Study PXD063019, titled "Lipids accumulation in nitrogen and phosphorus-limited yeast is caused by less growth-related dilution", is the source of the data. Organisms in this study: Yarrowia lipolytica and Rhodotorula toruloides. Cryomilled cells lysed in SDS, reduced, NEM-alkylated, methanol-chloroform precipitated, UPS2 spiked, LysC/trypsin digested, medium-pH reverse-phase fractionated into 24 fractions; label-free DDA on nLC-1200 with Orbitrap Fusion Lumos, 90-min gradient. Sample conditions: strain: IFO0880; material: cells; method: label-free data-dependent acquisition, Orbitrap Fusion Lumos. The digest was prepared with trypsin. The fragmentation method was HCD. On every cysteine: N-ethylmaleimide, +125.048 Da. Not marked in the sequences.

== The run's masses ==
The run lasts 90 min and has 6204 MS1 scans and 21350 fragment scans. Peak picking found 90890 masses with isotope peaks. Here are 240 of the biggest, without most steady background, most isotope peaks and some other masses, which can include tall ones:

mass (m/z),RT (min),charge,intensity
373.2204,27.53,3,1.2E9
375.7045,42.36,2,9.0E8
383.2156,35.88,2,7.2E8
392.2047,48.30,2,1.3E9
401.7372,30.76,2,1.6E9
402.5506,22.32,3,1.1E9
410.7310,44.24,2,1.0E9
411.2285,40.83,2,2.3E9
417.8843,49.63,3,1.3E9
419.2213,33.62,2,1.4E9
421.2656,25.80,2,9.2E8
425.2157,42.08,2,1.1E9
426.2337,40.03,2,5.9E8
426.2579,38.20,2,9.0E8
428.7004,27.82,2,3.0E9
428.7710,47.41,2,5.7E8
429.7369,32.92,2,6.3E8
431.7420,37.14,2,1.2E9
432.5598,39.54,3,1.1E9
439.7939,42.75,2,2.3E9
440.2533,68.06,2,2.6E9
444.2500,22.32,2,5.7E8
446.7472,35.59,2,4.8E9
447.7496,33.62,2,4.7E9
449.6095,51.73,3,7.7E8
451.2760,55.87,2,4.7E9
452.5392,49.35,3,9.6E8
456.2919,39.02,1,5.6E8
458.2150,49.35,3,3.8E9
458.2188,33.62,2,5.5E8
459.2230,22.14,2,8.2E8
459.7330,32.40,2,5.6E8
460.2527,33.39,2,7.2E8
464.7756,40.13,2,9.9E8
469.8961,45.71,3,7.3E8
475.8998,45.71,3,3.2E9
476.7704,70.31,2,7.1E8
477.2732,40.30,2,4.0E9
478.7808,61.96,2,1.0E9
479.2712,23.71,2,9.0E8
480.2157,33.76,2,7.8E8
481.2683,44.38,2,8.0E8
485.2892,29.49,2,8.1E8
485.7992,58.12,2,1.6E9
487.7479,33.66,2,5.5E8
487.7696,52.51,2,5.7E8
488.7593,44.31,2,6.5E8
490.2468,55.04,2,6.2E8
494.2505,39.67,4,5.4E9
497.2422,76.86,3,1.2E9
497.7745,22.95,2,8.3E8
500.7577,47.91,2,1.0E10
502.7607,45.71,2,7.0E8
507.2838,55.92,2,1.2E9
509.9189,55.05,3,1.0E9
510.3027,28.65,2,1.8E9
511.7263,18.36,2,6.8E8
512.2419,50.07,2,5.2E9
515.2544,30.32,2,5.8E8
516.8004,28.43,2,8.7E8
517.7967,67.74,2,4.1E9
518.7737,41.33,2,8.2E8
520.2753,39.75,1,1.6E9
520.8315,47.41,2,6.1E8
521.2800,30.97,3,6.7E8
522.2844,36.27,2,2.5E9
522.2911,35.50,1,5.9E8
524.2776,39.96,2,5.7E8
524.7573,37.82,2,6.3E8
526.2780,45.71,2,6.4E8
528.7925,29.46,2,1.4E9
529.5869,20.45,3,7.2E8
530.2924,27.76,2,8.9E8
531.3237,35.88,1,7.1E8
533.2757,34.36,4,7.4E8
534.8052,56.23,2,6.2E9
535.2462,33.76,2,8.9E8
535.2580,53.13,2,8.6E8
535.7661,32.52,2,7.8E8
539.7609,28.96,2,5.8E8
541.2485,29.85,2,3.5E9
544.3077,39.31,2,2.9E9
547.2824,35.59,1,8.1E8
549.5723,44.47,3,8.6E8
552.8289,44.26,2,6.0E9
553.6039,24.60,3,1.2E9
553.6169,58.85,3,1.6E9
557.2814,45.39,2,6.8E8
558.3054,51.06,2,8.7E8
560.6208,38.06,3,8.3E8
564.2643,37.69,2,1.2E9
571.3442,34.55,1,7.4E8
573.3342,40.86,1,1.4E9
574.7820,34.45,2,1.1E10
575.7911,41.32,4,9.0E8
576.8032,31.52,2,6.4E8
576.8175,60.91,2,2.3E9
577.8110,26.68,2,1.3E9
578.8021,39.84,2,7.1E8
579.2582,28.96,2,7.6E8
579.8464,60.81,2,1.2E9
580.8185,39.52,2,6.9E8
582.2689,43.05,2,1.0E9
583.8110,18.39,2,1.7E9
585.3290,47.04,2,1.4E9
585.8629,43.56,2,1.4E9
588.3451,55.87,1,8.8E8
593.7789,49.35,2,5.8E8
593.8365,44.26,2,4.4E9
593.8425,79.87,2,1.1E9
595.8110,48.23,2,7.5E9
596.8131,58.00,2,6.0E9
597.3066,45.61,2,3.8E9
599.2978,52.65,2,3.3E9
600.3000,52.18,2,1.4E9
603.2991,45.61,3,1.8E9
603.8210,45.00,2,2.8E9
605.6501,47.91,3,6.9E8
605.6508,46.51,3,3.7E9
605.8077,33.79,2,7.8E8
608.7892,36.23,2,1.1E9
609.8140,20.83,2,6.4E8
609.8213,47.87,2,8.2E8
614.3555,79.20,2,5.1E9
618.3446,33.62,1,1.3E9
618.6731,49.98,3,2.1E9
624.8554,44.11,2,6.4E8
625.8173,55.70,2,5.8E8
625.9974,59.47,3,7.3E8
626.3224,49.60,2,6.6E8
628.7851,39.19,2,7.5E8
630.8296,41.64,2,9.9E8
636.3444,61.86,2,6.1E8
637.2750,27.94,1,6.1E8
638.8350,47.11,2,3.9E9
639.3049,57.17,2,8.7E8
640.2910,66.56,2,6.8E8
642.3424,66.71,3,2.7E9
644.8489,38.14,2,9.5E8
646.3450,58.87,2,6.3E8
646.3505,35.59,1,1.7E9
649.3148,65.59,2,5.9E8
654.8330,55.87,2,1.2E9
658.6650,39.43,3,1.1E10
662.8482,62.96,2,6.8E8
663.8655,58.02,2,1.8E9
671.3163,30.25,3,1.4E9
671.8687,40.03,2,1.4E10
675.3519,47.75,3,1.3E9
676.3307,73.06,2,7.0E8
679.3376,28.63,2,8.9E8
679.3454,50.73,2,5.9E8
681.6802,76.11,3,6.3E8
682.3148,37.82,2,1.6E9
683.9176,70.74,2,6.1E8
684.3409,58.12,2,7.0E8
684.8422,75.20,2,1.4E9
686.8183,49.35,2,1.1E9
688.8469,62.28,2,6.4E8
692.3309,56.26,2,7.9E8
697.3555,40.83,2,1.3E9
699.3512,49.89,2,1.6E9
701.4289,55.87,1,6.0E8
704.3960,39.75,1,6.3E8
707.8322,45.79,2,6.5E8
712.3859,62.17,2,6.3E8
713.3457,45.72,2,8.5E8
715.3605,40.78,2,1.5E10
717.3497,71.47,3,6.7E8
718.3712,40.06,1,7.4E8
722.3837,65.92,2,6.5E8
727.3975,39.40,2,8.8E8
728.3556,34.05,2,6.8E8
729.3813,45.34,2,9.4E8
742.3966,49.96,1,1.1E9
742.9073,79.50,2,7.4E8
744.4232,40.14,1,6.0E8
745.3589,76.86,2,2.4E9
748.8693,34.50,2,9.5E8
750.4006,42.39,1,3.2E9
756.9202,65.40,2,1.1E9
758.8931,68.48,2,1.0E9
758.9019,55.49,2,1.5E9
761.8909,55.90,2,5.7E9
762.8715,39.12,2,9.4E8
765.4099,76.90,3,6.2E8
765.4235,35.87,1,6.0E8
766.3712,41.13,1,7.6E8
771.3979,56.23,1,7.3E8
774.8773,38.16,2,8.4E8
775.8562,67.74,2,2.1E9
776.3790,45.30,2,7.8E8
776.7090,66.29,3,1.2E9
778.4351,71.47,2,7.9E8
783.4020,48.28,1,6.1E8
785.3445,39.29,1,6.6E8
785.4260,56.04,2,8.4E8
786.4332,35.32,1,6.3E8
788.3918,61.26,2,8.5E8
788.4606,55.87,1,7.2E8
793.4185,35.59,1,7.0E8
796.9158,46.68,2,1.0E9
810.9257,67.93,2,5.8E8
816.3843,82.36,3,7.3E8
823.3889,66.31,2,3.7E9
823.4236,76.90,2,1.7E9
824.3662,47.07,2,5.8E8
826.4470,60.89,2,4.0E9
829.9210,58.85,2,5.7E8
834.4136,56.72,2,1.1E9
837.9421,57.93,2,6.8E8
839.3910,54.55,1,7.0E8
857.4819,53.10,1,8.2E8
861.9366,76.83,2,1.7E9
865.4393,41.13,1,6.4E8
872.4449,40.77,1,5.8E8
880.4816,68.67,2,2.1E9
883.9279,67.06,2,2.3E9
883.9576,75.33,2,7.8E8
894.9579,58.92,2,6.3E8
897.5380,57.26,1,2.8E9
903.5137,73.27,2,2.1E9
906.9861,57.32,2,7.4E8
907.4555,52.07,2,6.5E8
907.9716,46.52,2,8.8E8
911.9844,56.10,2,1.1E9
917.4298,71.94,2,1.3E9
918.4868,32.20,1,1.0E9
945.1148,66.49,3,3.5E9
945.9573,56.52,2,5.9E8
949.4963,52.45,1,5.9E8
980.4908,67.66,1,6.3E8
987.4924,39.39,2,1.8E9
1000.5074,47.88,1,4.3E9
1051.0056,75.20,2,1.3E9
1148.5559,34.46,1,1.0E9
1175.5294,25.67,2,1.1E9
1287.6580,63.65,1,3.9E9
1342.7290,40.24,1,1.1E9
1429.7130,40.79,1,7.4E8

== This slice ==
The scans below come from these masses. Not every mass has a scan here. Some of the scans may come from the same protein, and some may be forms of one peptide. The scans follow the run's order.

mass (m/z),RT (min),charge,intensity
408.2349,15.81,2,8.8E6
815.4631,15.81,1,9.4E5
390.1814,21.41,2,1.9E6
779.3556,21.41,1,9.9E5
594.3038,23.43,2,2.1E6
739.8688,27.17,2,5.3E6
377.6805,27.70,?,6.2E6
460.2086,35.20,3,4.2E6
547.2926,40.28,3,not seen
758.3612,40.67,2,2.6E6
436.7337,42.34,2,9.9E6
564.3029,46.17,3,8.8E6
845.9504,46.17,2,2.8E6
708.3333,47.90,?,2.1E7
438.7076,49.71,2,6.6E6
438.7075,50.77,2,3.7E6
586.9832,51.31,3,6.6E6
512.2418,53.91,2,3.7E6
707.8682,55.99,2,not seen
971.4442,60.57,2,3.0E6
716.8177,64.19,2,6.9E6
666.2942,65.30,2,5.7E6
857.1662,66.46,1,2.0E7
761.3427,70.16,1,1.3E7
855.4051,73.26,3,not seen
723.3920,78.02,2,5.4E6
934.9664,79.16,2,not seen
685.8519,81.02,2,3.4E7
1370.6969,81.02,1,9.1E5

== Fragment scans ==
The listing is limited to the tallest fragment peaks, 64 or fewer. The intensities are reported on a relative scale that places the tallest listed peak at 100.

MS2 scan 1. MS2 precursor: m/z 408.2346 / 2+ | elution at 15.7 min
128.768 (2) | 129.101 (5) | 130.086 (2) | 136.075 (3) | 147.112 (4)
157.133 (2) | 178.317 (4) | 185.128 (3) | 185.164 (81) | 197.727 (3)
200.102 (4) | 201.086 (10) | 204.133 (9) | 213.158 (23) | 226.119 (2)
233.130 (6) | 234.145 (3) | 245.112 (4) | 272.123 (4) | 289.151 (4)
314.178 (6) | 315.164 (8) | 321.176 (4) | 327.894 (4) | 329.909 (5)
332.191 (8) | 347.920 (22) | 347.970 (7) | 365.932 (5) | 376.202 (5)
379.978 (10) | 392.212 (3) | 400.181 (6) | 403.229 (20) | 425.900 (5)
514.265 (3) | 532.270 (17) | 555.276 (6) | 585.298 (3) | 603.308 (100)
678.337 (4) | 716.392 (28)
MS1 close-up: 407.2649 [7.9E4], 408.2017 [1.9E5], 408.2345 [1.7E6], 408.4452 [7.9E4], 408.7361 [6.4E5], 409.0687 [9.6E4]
Top candidate: VLAEAQGK
Reliability: 99%
Labelled peaks:
129.101 → y1-H2O
130.086 → y1-NH3
147.112 → y1
157.133 → int(LA-CO)
185.128 → int(LA)
185.164 → a2
200.102 → int(AQ)
201.086 → int(AE)
204.133 → y2
213.158 → b2
272.123 → int(AEA)
315.164 → y3-NH3
332.191 → y3
400.181 → int(AEAQ)
403.229 → y4
514.265 → y5-H2O
532.270 → y5
585.298 → y6-H2O
603.308 → y6
716.392 → y7

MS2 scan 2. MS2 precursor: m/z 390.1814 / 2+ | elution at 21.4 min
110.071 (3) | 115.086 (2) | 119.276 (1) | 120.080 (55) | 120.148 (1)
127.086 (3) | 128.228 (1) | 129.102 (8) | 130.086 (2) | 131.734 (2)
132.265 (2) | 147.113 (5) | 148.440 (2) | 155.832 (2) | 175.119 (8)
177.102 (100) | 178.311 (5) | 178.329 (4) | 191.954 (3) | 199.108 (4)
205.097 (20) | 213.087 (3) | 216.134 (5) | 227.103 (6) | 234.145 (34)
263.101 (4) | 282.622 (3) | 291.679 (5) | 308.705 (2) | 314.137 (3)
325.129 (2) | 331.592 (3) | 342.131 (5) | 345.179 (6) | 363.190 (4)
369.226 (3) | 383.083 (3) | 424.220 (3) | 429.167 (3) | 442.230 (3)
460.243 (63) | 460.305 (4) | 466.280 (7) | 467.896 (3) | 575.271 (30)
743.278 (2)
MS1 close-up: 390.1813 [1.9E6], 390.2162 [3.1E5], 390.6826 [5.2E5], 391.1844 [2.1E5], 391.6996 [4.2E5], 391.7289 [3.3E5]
Top candidate: GFDPESK
Reliability: 99%
Labelled peaks:
120.080 → F immonium
129.102 → y1-H2O
130.086 → y1-NH3
147.113 → y1
177.102 → a2
199.108 → int(PE-CO)
205.097 → b2
213.087 → int(DP)
216.134 → y2-H2O
227.103 → int(PE)
234.145 → y2
263.101 → int(FD)
314.137 → int(PES)
342.131 → int(DPE)
345.179 → y3-H2O
363.190 → y3
442.230 → y4-H2O
460.243 → y4
575.271 → y5

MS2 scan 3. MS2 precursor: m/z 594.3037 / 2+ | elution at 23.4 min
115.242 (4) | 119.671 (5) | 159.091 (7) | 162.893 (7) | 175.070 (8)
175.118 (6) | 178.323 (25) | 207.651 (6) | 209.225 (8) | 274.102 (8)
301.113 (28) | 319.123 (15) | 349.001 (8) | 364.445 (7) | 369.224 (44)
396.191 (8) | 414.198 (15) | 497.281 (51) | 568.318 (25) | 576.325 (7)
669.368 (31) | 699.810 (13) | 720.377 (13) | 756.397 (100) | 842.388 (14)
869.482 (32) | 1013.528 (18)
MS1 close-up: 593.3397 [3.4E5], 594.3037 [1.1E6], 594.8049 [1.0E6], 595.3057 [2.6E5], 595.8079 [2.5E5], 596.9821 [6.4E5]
Top candidate: SSGSISTAGAPPR
Reliability: 99%
Labelled peaks:
175.070 → b2
175.118 → y1
301.113 → b4-H2O
319.123 → b4
369.224 → y3
414.198 → b5-H2O
497.281 → y5
568.318 → y6
669.368 → y7
756.397 → y8
869.482 → y9
1013.528 → y11

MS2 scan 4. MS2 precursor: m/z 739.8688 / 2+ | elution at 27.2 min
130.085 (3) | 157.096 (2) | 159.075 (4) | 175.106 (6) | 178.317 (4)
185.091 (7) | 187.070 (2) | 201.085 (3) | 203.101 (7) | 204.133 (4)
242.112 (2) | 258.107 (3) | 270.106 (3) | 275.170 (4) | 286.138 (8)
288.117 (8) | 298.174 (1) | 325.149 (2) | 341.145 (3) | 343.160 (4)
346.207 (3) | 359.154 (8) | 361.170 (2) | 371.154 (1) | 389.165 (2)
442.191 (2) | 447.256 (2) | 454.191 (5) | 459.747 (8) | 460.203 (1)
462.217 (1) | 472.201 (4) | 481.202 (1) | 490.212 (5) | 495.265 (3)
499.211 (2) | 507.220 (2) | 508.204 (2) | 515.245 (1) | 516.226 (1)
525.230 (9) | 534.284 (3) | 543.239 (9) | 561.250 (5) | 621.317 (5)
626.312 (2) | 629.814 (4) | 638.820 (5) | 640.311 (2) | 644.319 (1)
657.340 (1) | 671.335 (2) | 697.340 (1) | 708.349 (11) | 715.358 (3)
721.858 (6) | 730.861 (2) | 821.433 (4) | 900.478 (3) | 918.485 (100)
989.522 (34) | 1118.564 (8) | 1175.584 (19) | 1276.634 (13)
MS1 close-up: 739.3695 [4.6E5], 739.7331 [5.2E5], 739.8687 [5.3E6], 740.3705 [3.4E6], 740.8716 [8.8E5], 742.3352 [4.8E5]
Top candidate: TTTGEAPLSSSTAAGK
Reliability: 99%
Labelled peaks:
130.085 → y1-NH3
159.075 → int(TG)
175.106 → a2
185.091 → b2-H2O
187.070 → int(GE)
201.085 → int(EA)
203.101 → b2
204.133 → y2
258.107 → int(GEA)
270.106 → int(TGE-H2O)
275.170 → y3
286.138 → b3-H2O
288.117 → int(TGE)
298.174 → int(PLS)
343.160 → b4-H2O
346.207 → y4
359.154 → int(TGEA)
361.170 → b4
389.165 → int(TTGE)
447.256 → y5
459.747 → y10^2+
462.217 → a5
472.201 → b5-H2O
490.212 → b5
495.265 → y11^2+
534.284 → y6
543.239 → b6-H2O
561.250 → b6
621.317 → y7
629.814 → y14-H2O^2+
638.820 → y14^2+
708.349 → y8
730.861 → precursor-H2O^2+
821.433 → y9
900.478 → y10-H2O
918.485 → y10
989.522 → y11
1118.564 → y12
1175.584 → y13
1276.634 → y14

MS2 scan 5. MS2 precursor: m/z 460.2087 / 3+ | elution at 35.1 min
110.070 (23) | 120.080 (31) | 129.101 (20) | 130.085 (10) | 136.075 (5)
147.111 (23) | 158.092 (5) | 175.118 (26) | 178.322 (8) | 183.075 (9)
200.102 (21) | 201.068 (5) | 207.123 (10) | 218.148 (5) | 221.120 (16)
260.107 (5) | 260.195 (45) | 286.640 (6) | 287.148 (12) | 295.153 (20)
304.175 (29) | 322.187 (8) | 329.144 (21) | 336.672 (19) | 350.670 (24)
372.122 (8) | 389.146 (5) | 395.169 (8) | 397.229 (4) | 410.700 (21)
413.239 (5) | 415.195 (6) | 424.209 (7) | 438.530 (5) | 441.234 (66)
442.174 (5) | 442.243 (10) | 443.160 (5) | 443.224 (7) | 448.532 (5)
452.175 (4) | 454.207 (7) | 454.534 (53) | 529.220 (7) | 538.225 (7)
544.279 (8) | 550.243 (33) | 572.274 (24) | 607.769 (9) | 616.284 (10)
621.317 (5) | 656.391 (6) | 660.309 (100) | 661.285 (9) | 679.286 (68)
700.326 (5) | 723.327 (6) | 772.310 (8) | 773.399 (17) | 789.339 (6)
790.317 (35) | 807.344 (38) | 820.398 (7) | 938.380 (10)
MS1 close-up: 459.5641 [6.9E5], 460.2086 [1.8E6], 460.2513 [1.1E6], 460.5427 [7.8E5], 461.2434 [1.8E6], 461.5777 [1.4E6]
Top candidate: FRHMQECFR
Reliability: 99%
Labelled peaks:
110.070 → H immonium
120.080 → F immonium
158.092 → y1-NH3
175.118 → y1
221.120 → b3^2+
260.107 → int(MQ)
286.640 → b4^2+
287.148 → b2-NH3
304.175 → b2
322.187 → y2
350.670 → b5^2+
389.146 → int(MQE)
395.169 → y5-H2O^2+
413.239 → a3
415.195 → b6^2+
424.209 → b3-NH3
441.234 → b3
454.207 → precursor-H2O^3+
454.534 → precursor-NH3^3+
529.220 → b7^2+
538.225 → y7^2+
544.279 → a4
550.243 → y3
572.274 → b4
679.286 → y4
700.326 → b5
789.339 → y5-H2O
790.317 → y5-NH3
807.344 → y5
938.380 → y6

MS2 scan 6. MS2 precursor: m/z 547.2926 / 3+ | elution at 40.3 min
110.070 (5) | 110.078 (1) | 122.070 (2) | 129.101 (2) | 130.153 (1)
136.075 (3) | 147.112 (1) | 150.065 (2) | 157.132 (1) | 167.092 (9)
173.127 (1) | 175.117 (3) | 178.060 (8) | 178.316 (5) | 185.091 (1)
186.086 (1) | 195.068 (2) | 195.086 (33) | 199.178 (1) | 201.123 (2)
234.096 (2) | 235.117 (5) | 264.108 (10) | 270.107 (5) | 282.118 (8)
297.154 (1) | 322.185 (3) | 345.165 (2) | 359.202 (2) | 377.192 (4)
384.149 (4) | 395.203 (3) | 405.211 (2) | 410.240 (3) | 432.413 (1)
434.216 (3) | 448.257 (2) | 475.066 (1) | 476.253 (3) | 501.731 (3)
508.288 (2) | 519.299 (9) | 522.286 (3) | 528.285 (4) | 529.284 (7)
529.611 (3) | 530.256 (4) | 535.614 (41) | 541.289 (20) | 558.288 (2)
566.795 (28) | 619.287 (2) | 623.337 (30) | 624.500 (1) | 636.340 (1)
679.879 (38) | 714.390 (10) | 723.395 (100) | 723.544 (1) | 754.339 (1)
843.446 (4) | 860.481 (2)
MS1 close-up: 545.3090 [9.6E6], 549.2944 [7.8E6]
Top candidate: GHSILGQSPFTRPSR
Reliability: 99%
Labelled peaks:
110.070 → H immonium
167.092 → a2
173.127 → int(SI-CO)
175.117 → y1
185.091 → int(SP)
186.086 → int(GQ)
195.086 → b2
201.123 → int(SI)
264.108 → b3-H2O
282.118 → b3
359.202 → y3
377.192 → b4-H2O
395.203 → b4
508.288 → b5
528.285 → y14^3+
529.284 → y9-H2O^2+
541.289 → precursor-H2O^3+
558.288 → y10-NH3^2+
566.795 → y10^2+
623.337 → y11^2+
679.879 → y12^2+
714.390 → y13-H2O^2+
723.395 → y13^2+
843.446 → y7-NH3
860.481 → y7

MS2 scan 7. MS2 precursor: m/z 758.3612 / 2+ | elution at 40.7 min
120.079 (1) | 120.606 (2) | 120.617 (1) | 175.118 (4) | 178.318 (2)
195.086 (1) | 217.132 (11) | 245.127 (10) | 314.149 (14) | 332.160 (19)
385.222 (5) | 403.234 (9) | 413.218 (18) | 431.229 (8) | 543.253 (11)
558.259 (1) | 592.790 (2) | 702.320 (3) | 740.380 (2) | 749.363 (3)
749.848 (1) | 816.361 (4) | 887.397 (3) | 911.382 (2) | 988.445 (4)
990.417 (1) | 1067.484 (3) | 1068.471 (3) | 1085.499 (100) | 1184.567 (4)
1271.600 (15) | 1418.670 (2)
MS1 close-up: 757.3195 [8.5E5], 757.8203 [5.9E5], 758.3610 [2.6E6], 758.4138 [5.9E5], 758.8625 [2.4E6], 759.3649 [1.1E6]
Top candidate: PFSVPTANGSGPNDR
Reliability: 99%
Labelled peaks:
120.079 → F immonium
175.118 → y1
217.132 → a2
245.127 → b2
314.149 → b3-H2O
332.160 → b3
403.234 → a4
413.218 → b4-H2O
431.229 → b4
543.253 → y11^2+
558.259 → y5
592.790 → y12^2+
702.320 → y7
749.363 → precursor-H2O^2+
749.848 → precursor-NH3^2+
816.361 → y8
887.397 → y9
988.445 → y10
1067.484 → y11-H2O
1068.471 → y11-NH3
1085.499 → y11
1184.567 → y12
1271.600 → y13
1418.670 → y14

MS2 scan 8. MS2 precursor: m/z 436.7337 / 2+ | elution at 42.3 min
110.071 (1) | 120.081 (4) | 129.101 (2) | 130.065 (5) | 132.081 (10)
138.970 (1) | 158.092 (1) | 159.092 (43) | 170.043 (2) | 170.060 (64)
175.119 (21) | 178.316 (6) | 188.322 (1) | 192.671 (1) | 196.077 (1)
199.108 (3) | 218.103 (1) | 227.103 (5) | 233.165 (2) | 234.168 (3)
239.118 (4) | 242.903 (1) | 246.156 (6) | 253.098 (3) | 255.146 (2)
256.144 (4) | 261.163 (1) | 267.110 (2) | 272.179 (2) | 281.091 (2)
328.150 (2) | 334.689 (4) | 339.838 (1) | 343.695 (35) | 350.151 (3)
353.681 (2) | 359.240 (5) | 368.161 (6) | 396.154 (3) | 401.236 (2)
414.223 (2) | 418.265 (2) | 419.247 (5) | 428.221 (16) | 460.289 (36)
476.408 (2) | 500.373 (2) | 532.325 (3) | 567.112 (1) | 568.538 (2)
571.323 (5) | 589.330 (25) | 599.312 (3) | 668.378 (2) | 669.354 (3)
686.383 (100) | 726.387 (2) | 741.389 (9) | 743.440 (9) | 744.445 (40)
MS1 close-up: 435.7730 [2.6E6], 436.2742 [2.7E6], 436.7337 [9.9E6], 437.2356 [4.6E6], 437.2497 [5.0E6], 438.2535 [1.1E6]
Top candidate: WPETLAR
Reliability: 98%
Labelled peaks:
158.092 → y1-NH3
159.092 → W immonium
175.119 → y1
199.108 → int(PE-CO)
227.103 → int(PE)
246.156 → y2
256.144 → a2
328.150 → int(PET)
334.689 → y6-H2O^2+
343.695 → y6^2+
359.240 → y3
428.221 → precursor-NH3^2+
460.289 → y4
571.323 → y5-H2O
589.330 → y5
668.378 → y6-H2O
669.354 → y6-NH3
686.383 → y6

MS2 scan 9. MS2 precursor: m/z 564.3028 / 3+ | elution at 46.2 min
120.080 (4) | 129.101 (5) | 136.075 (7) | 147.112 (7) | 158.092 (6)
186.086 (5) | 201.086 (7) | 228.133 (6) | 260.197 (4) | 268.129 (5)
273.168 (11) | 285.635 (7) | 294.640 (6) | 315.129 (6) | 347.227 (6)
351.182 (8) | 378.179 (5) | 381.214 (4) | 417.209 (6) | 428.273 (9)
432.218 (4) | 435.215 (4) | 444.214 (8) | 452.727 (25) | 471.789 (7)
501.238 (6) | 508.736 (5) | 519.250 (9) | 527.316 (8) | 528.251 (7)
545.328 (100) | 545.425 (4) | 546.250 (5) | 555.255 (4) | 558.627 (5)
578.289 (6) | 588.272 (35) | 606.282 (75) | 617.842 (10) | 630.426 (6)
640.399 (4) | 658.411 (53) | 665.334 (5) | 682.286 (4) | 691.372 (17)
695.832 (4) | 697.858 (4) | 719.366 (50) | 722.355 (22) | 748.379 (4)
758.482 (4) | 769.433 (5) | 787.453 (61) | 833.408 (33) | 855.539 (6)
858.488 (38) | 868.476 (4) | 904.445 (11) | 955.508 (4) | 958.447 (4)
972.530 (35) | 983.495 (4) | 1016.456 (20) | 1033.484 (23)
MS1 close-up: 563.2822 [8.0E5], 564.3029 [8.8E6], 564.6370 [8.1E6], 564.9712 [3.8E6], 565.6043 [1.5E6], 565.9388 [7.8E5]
Top candidate: RTSSSSLNAELPTSIK
Reliability: 99%
Labelled peaks:
129.101 → y1-H2O
147.112 → y1
158.092 → int(NA-CO)
186.086 → int(NA)
201.086 → int(AE)
228.133 → int(LN)
260.197 → y2
273.168 → y5^2+
294.640 → b6-H2O^2+
315.129 → int(NAE)
347.227 → y3
351.182 → b7-H2O^2+
417.209 → b8^2+
432.218 → b4
444.214 → b9-NH3^2+
452.727 → b9^2+
501.238 → b5-H2O
508.736 → b10-NH3^2+
519.250 → b5
527.316 → y5-H2O
545.328 → y5
558.627 → precursor-NH3^3+
578.289 → a6
588.272 → b6-H2O
606.282 → b6
640.399 → y6-H2O
658.411 → y6
691.372 → a7
719.366 → b7
787.453 → y7
833.408 → b8
858.488 → y8
904.445 → b9
955.508 → y9-NH3
972.530 → y9
1016.456 → b10-NH3
1033.484 → b10

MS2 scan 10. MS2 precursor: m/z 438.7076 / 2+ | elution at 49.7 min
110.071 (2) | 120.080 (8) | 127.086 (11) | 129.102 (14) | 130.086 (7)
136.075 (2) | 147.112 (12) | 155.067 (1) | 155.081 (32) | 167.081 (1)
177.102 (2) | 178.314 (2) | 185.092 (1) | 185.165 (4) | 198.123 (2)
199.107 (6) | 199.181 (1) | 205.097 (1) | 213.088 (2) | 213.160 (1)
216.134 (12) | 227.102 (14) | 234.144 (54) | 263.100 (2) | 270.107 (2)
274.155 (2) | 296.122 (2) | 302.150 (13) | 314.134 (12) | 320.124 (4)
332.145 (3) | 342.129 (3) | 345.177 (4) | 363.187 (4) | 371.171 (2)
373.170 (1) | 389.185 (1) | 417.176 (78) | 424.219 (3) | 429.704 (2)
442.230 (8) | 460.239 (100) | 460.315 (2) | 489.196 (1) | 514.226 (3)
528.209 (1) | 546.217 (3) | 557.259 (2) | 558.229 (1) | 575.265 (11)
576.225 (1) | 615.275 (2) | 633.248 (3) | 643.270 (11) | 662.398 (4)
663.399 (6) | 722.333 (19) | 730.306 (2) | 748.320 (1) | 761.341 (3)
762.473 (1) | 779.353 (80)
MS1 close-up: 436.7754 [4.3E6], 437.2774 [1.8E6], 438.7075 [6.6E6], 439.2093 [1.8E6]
Relative to scan 2, this peptide measures about 97.05 Da heavier. Shared peaks include that scan's y1, y2, y3, y4 and y5. Shifted by that mass: scan 2's b2 to 302.150 (b3 here).
Top candidate: PGFDPESK
Reliability: 99%
Labelled peaks:
120.080 → F immonium
127.086 → a2
129.102 → y1-H2O
130.086 → y1-NH3
147.112 → y1
155.081 → b2
177.102 → int(GF-CO)
185.092 → int(DP-CO)
199.107 → int(PE-CO)
205.097 → int(GF)
213.088 → int(DP)
216.134 → y2-H2O
227.102 → int(PE)
234.144 → y2
263.100 → int(FD)
274.155 → a3
296.122 → int(PES-H2O)
302.150 → b3
314.134 → int(PES)
320.124 → int(GFD)
342.129 → int(DPE)
345.177 → y3-H2O
363.187 → y3
417.176 → b4
429.704 → precursor-H2O^2+
442.230 → y4-H2O
460.239 → y4
489.196 → int(FDPE)
514.226 → b5
557.259 → y5-H2O
575.265 → y5
615.275 → a6
643.270 → b6
722.333 → y6
730.306 → b7
761.341 → y7-H2O
779.353 → y7

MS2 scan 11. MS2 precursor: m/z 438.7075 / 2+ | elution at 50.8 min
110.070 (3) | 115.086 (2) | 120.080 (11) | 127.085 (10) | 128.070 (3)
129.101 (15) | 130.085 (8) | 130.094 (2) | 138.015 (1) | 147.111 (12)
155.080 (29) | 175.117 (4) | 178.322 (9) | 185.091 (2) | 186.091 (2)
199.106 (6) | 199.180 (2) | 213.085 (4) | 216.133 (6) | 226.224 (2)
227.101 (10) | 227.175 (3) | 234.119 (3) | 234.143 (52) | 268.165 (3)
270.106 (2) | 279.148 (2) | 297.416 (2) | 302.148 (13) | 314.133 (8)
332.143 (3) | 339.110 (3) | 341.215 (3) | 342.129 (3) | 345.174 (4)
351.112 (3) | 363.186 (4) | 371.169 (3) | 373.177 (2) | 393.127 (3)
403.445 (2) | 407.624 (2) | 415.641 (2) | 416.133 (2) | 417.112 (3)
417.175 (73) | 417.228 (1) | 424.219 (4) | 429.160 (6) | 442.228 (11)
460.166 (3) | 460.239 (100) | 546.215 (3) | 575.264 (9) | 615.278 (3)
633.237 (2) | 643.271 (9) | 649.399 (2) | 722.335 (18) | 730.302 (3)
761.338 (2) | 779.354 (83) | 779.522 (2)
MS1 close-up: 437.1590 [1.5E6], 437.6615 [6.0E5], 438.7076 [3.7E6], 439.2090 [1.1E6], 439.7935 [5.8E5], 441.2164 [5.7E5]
Same precursor as scan 10. The peaks in common include scan 10's b7, y1, y2, y3, y4, y5, y6 and y7.
Top candidate: PGFDPESK
Reliability: 99%
Labelled peaks:
120.080 → F immonium
127.085 → a2
129.101 → y1-H2O
130.085 → y1-NH3
147.111 → y1
155.080 → b2
185.091 → int(DP-CO)
199.106 → int(PE-CO)
213.085 → int(DP)
216.133 → y2-H2O
227.101 → int(PE)
234.143 → y2
302.148 → b3
314.133 → int(PES)
342.129 → int(DPE)
345.174 → y3-H2O
363.186 → y3
417.175 → b4
429.160 → int(DPES)
442.228 → y4-H2O
460.239 → y4
575.264 → y5
615.278 → a6
643.271 → b6
722.335 → y6
730.302 → b7
761.338 → y7-H2O
779.354 → y7

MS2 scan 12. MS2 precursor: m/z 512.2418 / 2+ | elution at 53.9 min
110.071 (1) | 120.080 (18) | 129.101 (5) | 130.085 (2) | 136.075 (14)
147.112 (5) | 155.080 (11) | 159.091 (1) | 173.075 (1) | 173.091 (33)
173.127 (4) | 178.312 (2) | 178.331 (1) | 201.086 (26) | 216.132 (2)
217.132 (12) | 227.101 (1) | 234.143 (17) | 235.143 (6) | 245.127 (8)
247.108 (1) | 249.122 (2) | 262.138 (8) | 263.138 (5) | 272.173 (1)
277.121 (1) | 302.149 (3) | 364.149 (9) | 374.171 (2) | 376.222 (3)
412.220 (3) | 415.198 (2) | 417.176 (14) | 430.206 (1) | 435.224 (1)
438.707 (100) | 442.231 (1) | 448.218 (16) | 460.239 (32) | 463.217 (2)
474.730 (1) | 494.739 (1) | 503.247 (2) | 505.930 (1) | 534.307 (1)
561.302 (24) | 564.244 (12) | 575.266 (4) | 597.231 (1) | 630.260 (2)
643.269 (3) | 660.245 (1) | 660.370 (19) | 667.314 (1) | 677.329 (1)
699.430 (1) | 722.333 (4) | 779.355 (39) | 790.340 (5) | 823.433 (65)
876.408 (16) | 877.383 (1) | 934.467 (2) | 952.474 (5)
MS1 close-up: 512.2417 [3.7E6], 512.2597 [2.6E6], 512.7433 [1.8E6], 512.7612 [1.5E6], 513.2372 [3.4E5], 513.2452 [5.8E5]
Relative to scan 10, this peptide measures about 147.07 Da heavier. Shared peaks include scan 10's y1, y2, y4, y5, y6 and y7. Moved by the same mass: that scan's b2 to 302.149 (b3 here), b4 to 564.244 (b5 here), b6 to 790.340 (b7 here).
Top candidate: FPGFDPESK
Reliability: 99%
Labelled peaks:
120.080 → F immonium
129.101 → y1-H2O
130.085 → y1-NH3
147.112 → y1
155.080 → int(PG)
216.132 → y2-H2O
217.132 → a2
227.101 → int(PE)
234.143 → y2
245.127 → b2
302.149 → b3
417.176 → int(PGFD)
438.707 → y8^2+
442.231 → y4-H2O
460.239 → y4
564.244 → b5
575.266 → y5
643.269 → int(PGFDPE)
722.333 → y6
779.355 → y7
790.340 → b7
876.408 → y8
Likely co-fragmented peptide: AEYVLWDK (2+, m/z 512.26): b2 201.086, y2 262.138, b3 364.149, y3 448.218, b4 463.217, y4 561.302, y5 660.370, y6 823.433, y7 952.474

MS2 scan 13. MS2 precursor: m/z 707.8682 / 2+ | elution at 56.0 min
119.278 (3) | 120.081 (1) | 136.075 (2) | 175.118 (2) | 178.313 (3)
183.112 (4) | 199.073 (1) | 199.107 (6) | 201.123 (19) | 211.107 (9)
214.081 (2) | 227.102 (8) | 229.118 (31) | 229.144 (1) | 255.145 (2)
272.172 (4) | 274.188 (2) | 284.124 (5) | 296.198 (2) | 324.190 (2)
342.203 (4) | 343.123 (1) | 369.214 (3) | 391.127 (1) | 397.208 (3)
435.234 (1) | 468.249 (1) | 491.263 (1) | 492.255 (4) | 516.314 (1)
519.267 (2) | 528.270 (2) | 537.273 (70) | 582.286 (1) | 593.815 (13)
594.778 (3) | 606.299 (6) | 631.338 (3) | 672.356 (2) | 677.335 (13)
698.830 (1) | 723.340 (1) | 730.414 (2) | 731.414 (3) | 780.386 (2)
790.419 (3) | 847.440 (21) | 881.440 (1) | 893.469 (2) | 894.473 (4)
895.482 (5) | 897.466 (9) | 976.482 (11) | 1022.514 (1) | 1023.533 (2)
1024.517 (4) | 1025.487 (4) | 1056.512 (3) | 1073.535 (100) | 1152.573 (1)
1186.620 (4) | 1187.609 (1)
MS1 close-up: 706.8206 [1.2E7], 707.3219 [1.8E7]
Top candidate: EVIPEGLANGYPR
Reliability: 99%
Labelled peaks:
136.075 → Y immonium
175.118 → y1
199.107 → int(PE-CO)
201.123 → a2
211.107 → b2-H2O
227.102 → int(PE)
229.118 → b2
255.145 → y2-NH3
272.172 → y2
284.124 → int(PEG)
324.190 → b3-H2O
342.203 → b3
397.208 → int(IPEG)
435.234 → y3
492.255 → y4
528.270 → y10-H2O^2+
537.273 → y10^2+
582.286 → int(PEGLAN)
593.815 → y11^2+
606.299 → y5
677.335 → y6
790.419 → y7
847.440 → y8
976.482 → y9
1056.512 → y10-NH3
1073.535 → y10
1186.620 → y11

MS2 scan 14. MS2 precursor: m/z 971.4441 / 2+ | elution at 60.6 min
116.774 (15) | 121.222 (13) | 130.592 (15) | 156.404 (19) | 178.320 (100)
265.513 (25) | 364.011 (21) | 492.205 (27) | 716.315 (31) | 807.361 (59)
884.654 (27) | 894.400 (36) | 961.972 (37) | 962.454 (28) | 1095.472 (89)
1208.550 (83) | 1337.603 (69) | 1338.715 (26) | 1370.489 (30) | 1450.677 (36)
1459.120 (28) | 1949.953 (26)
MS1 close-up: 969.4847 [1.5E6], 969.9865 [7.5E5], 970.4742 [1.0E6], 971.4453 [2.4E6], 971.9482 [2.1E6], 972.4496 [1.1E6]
Top candidate: GFDTALEINSSPSTSMER
Reliability: 90%
Labelled peaks:
492.205 → b5
716.315 → b7-H2O
807.361 → y7
894.400 → y8
1095.472 → y10
1208.550 → y11
1337.603 → y12
1450.677 → y13

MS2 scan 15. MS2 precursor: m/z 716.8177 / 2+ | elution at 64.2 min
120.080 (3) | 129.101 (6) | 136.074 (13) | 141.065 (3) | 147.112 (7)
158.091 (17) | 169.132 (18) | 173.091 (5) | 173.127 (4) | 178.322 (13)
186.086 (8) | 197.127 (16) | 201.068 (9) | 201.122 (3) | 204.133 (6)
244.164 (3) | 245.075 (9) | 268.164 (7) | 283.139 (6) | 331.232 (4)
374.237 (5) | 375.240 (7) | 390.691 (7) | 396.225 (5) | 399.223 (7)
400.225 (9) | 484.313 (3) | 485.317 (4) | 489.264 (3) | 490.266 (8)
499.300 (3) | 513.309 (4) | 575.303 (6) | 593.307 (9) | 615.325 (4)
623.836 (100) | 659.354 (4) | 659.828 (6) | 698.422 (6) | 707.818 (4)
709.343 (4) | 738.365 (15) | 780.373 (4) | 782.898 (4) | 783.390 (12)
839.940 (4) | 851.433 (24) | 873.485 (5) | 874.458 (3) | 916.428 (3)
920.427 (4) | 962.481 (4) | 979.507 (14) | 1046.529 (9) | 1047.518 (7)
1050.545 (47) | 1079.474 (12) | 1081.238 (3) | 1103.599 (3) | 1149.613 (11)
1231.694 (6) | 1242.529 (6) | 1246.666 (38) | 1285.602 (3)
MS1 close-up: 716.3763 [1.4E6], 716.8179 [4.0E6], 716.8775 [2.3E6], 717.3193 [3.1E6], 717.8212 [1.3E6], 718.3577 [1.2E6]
Top candidate: HGLTNWAACYAT
Reliability: 45%
Labelled peaks:
136.074 → Y immonium
173.091 → y2-H2O
390.691 → b7^2+
707.818 → precursor-H2O^2+
709.343 → b6
780.373 → b7
851.433 → b8
1079.474 → b9
1242.529 → b10

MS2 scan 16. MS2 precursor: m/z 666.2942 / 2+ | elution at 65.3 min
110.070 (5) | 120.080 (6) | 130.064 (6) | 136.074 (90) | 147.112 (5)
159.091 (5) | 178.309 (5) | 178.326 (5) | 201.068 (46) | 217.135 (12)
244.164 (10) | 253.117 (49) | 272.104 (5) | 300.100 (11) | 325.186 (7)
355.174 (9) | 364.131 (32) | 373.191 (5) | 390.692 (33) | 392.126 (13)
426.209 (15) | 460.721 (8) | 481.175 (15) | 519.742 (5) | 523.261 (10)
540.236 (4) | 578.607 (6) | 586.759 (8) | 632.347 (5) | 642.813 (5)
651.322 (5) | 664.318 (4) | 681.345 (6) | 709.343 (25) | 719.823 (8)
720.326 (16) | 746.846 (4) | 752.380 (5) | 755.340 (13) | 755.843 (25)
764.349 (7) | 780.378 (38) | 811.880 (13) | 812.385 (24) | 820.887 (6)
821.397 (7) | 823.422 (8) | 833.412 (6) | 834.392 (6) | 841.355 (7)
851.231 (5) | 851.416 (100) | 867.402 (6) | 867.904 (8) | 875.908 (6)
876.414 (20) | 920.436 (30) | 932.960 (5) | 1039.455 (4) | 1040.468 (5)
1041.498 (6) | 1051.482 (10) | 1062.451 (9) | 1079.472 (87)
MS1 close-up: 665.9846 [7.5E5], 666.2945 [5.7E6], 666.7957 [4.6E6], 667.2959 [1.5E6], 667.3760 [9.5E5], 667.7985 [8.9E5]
Top candidate: HGLTNWAACYA
Reliability: 99%
Labelled peaks:
110.070 → H immonium
136.074 → Y immonium
159.091 → W immonium
253.117 → y2
272.104 → int(AC-CO)
300.100 → int(AC)
355.174 → b6^2+
364.131 → int(CY-CO)
390.692 → b7^2+
392.126 → int(CY)
426.209 → b8^2+
481.175 → y3
523.261 → b5
540.236 → b9^2+
681.345 → a6
709.343 → b6
752.380 → a7
780.378 → b7
823.422 → a8
833.412 → b8-H2O
834.392 → b8-NH3
851.416 → b8
1051.482 → a9
1062.451 → b9-NH3
1079.472 → b9

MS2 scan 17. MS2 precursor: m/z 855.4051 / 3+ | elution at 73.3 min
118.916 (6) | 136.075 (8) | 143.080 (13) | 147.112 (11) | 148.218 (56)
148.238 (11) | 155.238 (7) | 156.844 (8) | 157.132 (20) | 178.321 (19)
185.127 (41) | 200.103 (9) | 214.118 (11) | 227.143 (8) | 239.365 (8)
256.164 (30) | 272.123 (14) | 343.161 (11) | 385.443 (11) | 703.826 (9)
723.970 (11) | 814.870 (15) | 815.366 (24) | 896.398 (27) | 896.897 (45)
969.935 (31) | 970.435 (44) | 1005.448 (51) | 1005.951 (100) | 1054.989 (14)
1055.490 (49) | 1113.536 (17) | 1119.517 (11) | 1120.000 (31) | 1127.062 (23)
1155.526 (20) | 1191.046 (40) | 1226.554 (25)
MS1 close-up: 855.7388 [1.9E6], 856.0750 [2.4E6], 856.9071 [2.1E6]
Top candidate: LAAAEVAFYSAQDNPFHDANLGDK
Reliability: 90%
Labelled peaks:
136.075 → Y immonium
147.112 → y1
157.132 → a2
185.127 → b2
214.118 → int(AAA)
256.164 → b3
272.123 → int(AAE)
343.161 → int(AAAE)
814.870 → y15^2+
815.366 → y15^2+ 13C
896.398 → y16^2+
896.897 → y16^2+ 13C
969.935 → y17^2+
970.435 → y17^2+ 13C
1005.448 → y18^2+
1005.951 → y18^2+ 13C
1054.989 → y19^2+
1113.536 → y10
1119.517 → y20^2+

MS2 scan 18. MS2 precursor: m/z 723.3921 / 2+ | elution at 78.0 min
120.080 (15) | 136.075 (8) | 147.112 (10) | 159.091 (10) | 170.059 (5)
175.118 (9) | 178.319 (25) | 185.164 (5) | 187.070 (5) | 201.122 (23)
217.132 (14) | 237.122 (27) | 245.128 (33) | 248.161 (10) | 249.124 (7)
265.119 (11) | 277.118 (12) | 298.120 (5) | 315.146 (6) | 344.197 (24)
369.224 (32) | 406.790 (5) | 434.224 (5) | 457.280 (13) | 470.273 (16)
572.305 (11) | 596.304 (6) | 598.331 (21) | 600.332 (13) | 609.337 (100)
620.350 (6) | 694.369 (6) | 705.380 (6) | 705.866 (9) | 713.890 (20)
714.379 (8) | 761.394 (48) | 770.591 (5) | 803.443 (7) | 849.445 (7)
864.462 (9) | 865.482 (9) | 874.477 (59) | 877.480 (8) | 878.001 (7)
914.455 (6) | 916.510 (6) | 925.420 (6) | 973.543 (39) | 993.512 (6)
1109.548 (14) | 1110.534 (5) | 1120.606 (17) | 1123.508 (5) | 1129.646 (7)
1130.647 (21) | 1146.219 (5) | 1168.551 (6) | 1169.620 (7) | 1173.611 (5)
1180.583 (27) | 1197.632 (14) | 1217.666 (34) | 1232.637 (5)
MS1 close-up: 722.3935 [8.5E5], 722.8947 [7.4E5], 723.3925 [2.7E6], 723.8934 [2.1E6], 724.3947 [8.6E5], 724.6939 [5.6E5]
Top candidate: DIPFVLYQTPPR
Reliability: 99%
Labelled peaks:
120.080 → F immonium
136.075 → Y immonium
175.118 → y1
201.122 → a2
217.132 → int(PF-CO)
245.128 → int(PF)
344.197 → int(PFV)
369.224 → y3
457.280 → int(IPFV)
470.273 → y4
572.305 → b5
598.331 → y5
600.332 → y10-H2O^2+
609.337 → y10^2+
714.379 → precursor-H2O^2+
761.394 → y6
874.477 → y7
973.543 → y8
1120.606 → y9
1217.666 → y10

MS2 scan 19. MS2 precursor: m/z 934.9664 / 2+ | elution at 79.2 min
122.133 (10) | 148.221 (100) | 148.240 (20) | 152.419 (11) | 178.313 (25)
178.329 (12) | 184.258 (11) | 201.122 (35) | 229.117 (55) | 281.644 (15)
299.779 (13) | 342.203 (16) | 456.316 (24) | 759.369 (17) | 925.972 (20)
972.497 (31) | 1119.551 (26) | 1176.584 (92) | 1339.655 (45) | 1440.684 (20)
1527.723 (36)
Top candidate: DLLSTYGFDGENTPIVK
Reliability: 99%
Labelled peaks:
201.122 → a2
229.117 → b2
342.203 → b3
456.316 → y4
972.497 → y9
1119.551 → y10
1176.584 → y11
1339.655 → y12
1440.684 → y13
1527.723 → y14

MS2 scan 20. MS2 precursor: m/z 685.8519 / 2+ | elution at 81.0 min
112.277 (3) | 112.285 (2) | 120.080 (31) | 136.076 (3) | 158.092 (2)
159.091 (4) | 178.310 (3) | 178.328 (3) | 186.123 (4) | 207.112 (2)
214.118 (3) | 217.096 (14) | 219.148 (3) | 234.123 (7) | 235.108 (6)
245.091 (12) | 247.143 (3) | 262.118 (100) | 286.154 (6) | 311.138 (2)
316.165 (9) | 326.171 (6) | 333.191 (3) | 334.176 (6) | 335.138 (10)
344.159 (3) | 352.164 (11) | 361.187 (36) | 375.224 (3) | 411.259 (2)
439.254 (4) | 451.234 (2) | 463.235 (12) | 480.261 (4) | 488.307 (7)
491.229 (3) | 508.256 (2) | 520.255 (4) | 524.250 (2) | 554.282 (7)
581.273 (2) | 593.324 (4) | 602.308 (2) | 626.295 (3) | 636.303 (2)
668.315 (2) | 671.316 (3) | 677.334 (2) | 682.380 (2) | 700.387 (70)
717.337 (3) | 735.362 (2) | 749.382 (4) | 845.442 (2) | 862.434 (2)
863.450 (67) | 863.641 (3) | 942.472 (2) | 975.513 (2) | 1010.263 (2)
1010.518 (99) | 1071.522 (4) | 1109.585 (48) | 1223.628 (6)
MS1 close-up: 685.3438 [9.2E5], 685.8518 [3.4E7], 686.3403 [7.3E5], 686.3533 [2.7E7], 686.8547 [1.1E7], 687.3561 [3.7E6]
Top candidate: FNVFYPDLIDK
Reliability: 99%
Labelled peaks:
120.080 → F immonium
136.076 → Y immonium
186.123 → int(NV-CO)
214.118 → int(NV)
219.148 → int(VF-CO)
234.123 → a2
245.091 → b2-NH3
247.143 → int(VF)
262.118 → b2
311.138 → int(FY)
326.171 → int(PDL)
333.191 → a3
344.159 → b3-NH3
361.187 → b3
375.224 → y3
439.254 → int(PDLI)
480.261 → a4
488.307 → y4
491.229 → b4-NH3
508.256 → b4
524.250 → int(NVFY)
554.282 → int(PDLID)
671.316 → b5
677.334 → precursor-NH3^2+
682.380 → y6-H2O
700.387 → y6
845.442 → y7-H2O
863.450 → y7
1010.518 → y8
1223.628 → y10

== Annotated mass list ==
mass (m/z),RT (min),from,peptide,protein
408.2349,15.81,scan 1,VLAEAQGK,Elongation factor Tu (A0A0K3CJK3)
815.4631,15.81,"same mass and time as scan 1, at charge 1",VLAEAQGK,Elongation factor Tu (A0A0K3CJK3)
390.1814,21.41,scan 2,GFDPESK,Large ribosomal subunit protein uL18 C-terminal eukaryotes domain-containing protein (A0A2T0AC36)
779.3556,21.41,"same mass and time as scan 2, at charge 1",GFDPESK,Large ribosomal subunit protein uL18 C-terminal eukaryotes domain-containing protein (A0A2T0AC36)
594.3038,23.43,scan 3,SSGSISTAGAPPR,BY PROTMAP: gi|647400045|emb|CDR45150.1| RHTO0S10e05556g1_1 [Rhodosporidium toruloides] (A0A0K3CJP9)
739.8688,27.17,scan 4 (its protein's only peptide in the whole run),TTTGEAPLSSSTAAGK,BY PROTMAP: gi|472587351|gb|EMS24850.1| cytoplasmic dynein light intermediate chain 1 [Rhodosporidium toruloides NP11] gi|647401280|emb|CDR47408.1| RHTO0S14e03290g1_1 [Rhodosporidium toruloides] (A0A0K3CEI4) (rests on one peptide)
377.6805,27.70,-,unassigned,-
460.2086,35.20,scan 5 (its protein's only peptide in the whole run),FRHMQECFR,Mitochondrial intermembrane space import and assembly protein 40 (A0A2T0ACH2) (rests on one peptide)
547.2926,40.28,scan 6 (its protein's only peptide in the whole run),GHSILGQSPFTRPSR,RHTO0S15e02102g1_1 (A0A061BL50) (rests on one peptide)
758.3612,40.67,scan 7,PFSVPTANGSGPNDR,Restriction of telomere capping protein 4 (A0A2T0AI73)
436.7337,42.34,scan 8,WPETLAR,BY PROTMAP: gi|647400045|emb|CDR45150.1| RHTO0S10e05556g1_1 [Rhodosporidium toruloides] (A0A0K3CJP9)
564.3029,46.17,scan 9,RTSSSSLNAELPTSIK,BY PROTMAP: gi|647394793|emb|CDR36027.1| RHTO0S01e12574g1_1 [Rhodosporidium toruloides] (A0A0K3C9X5)
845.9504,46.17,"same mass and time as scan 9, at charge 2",RTSSSSLNAELPTSIK,BY PROTMAP: gi|647394793|emb|CDR36027.1| RHTO0S01e12574g1_1 [Rhodosporidium toruloides] (A0A0K3C9X5)
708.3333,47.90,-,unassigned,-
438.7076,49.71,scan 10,PGFDPESK,Large ribosomal subunit protein uL18 C-terminal eukaryotes domain-containing protein (A0A2T0AC36)
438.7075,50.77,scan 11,PGFDPESK,Large ribosomal subunit protein uL18 C-terminal eukaryotes domain-containing protein (A0A2T0AC36)
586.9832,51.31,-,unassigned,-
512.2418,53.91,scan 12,FPGFDPESK,Large ribosomal subunit protein uL18 C-terminal eukaryotes domain-containing protein (A0A2T0AC36)
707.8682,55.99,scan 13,EVIPEGLANGYPR,Restriction of telomere capping protein 4 (A0A2T0AI73)
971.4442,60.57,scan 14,GFDTALEINSSPSTSMER,BY PROTMAP: gi|647394793|emb|CDR36027.1| RHTO0S01e12574g1_1 [Rhodosporidium toruloides] (A0A0K3C9X5)
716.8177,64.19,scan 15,HGLTNWAACYAT (only a guess),"Large ribosomal subunit protein uL18 C-terminal eukaryotes domain-containing protein (A0A2T0AC36), if the peptide is right"
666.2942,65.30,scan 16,HGLTNWAACYA,Large ribosomal subunit protein uL18 C-terminal eukaryotes domain-containing protein (A0A2T0AC36)
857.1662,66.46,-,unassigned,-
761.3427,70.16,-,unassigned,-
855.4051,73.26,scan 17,LAAAEVAFYSAQDNPFHDANLGDK,Splicing factor Cactin (A0A061AMN4)
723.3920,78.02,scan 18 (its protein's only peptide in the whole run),DIPFVLYQTPPR,UBX domain-containing protein (A0A0K3CN04) (rests on one peptide)
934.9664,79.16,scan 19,DLLSTYGFDGENTPIVK,Elongation factor Tu (A0A0K3CJK3)
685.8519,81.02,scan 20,FNVFYPDLIDK,Splicing factor Cactin (A0A061AMN4)
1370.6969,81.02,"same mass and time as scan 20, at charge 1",FNVFYPDLIDK,Splicing factor Cactin (A0A061AMN4)

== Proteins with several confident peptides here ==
- Scans 1 and 19: 2 peptides of Elongation factor Tu (FGENESH: predicted gene_8.421, A0A0K3CJK3). These scans cover residues 97-104 and 219-235 of its 464 residues.
- Scans 2, 10, 11, 12 and 16: 4 peptides of Large ribosomal subunit protein uL18 C-terminal eukaryotes domain-containing protein (AAT19DRAFT_13610, A0A2T0AC36). These scans cover residues 110-120 and 200-208 of its 317 residues. Scan 15 may belong here too.
- Scans 3 and 8: 2 peptides of BY PROTMAP: gi|647400045|emb|CDR45150.1| RHTO0S10e05556g1_1 [Rhodosporidium toruloides] (FGENESH: predicted gene_6.174, A0A0K3CJP9). These scans cover residues 483-495 and 846-852 of its 2133 residues.
- Scans 7 and 13: 2 peptides of Restriction of telomere capping protein 4 (AAT19DRAFT_8738, A0A2T0AI73). These scans cover residues 28-42 and 480-492 of its 847 residues.
- Scans 9 and 14: 2 peptides of BY PROTMAP: gi|647394793|emb|CDR36027.1| RHTO0S01e12574g1_1 [Rhodosporidium toruloides] (FGENESH: predicted gene_2.345, A0A0K3C9X5). These scans cover residues 118-135 and 263-278 of its 1321 residues.
- Scans 17 and 20: 2 peptides of Splicing factor Cactin (RHTO0S_01e10748g, A0A061AMN4). These scans cover residues 144-167 and 634-644 of its 714 residues.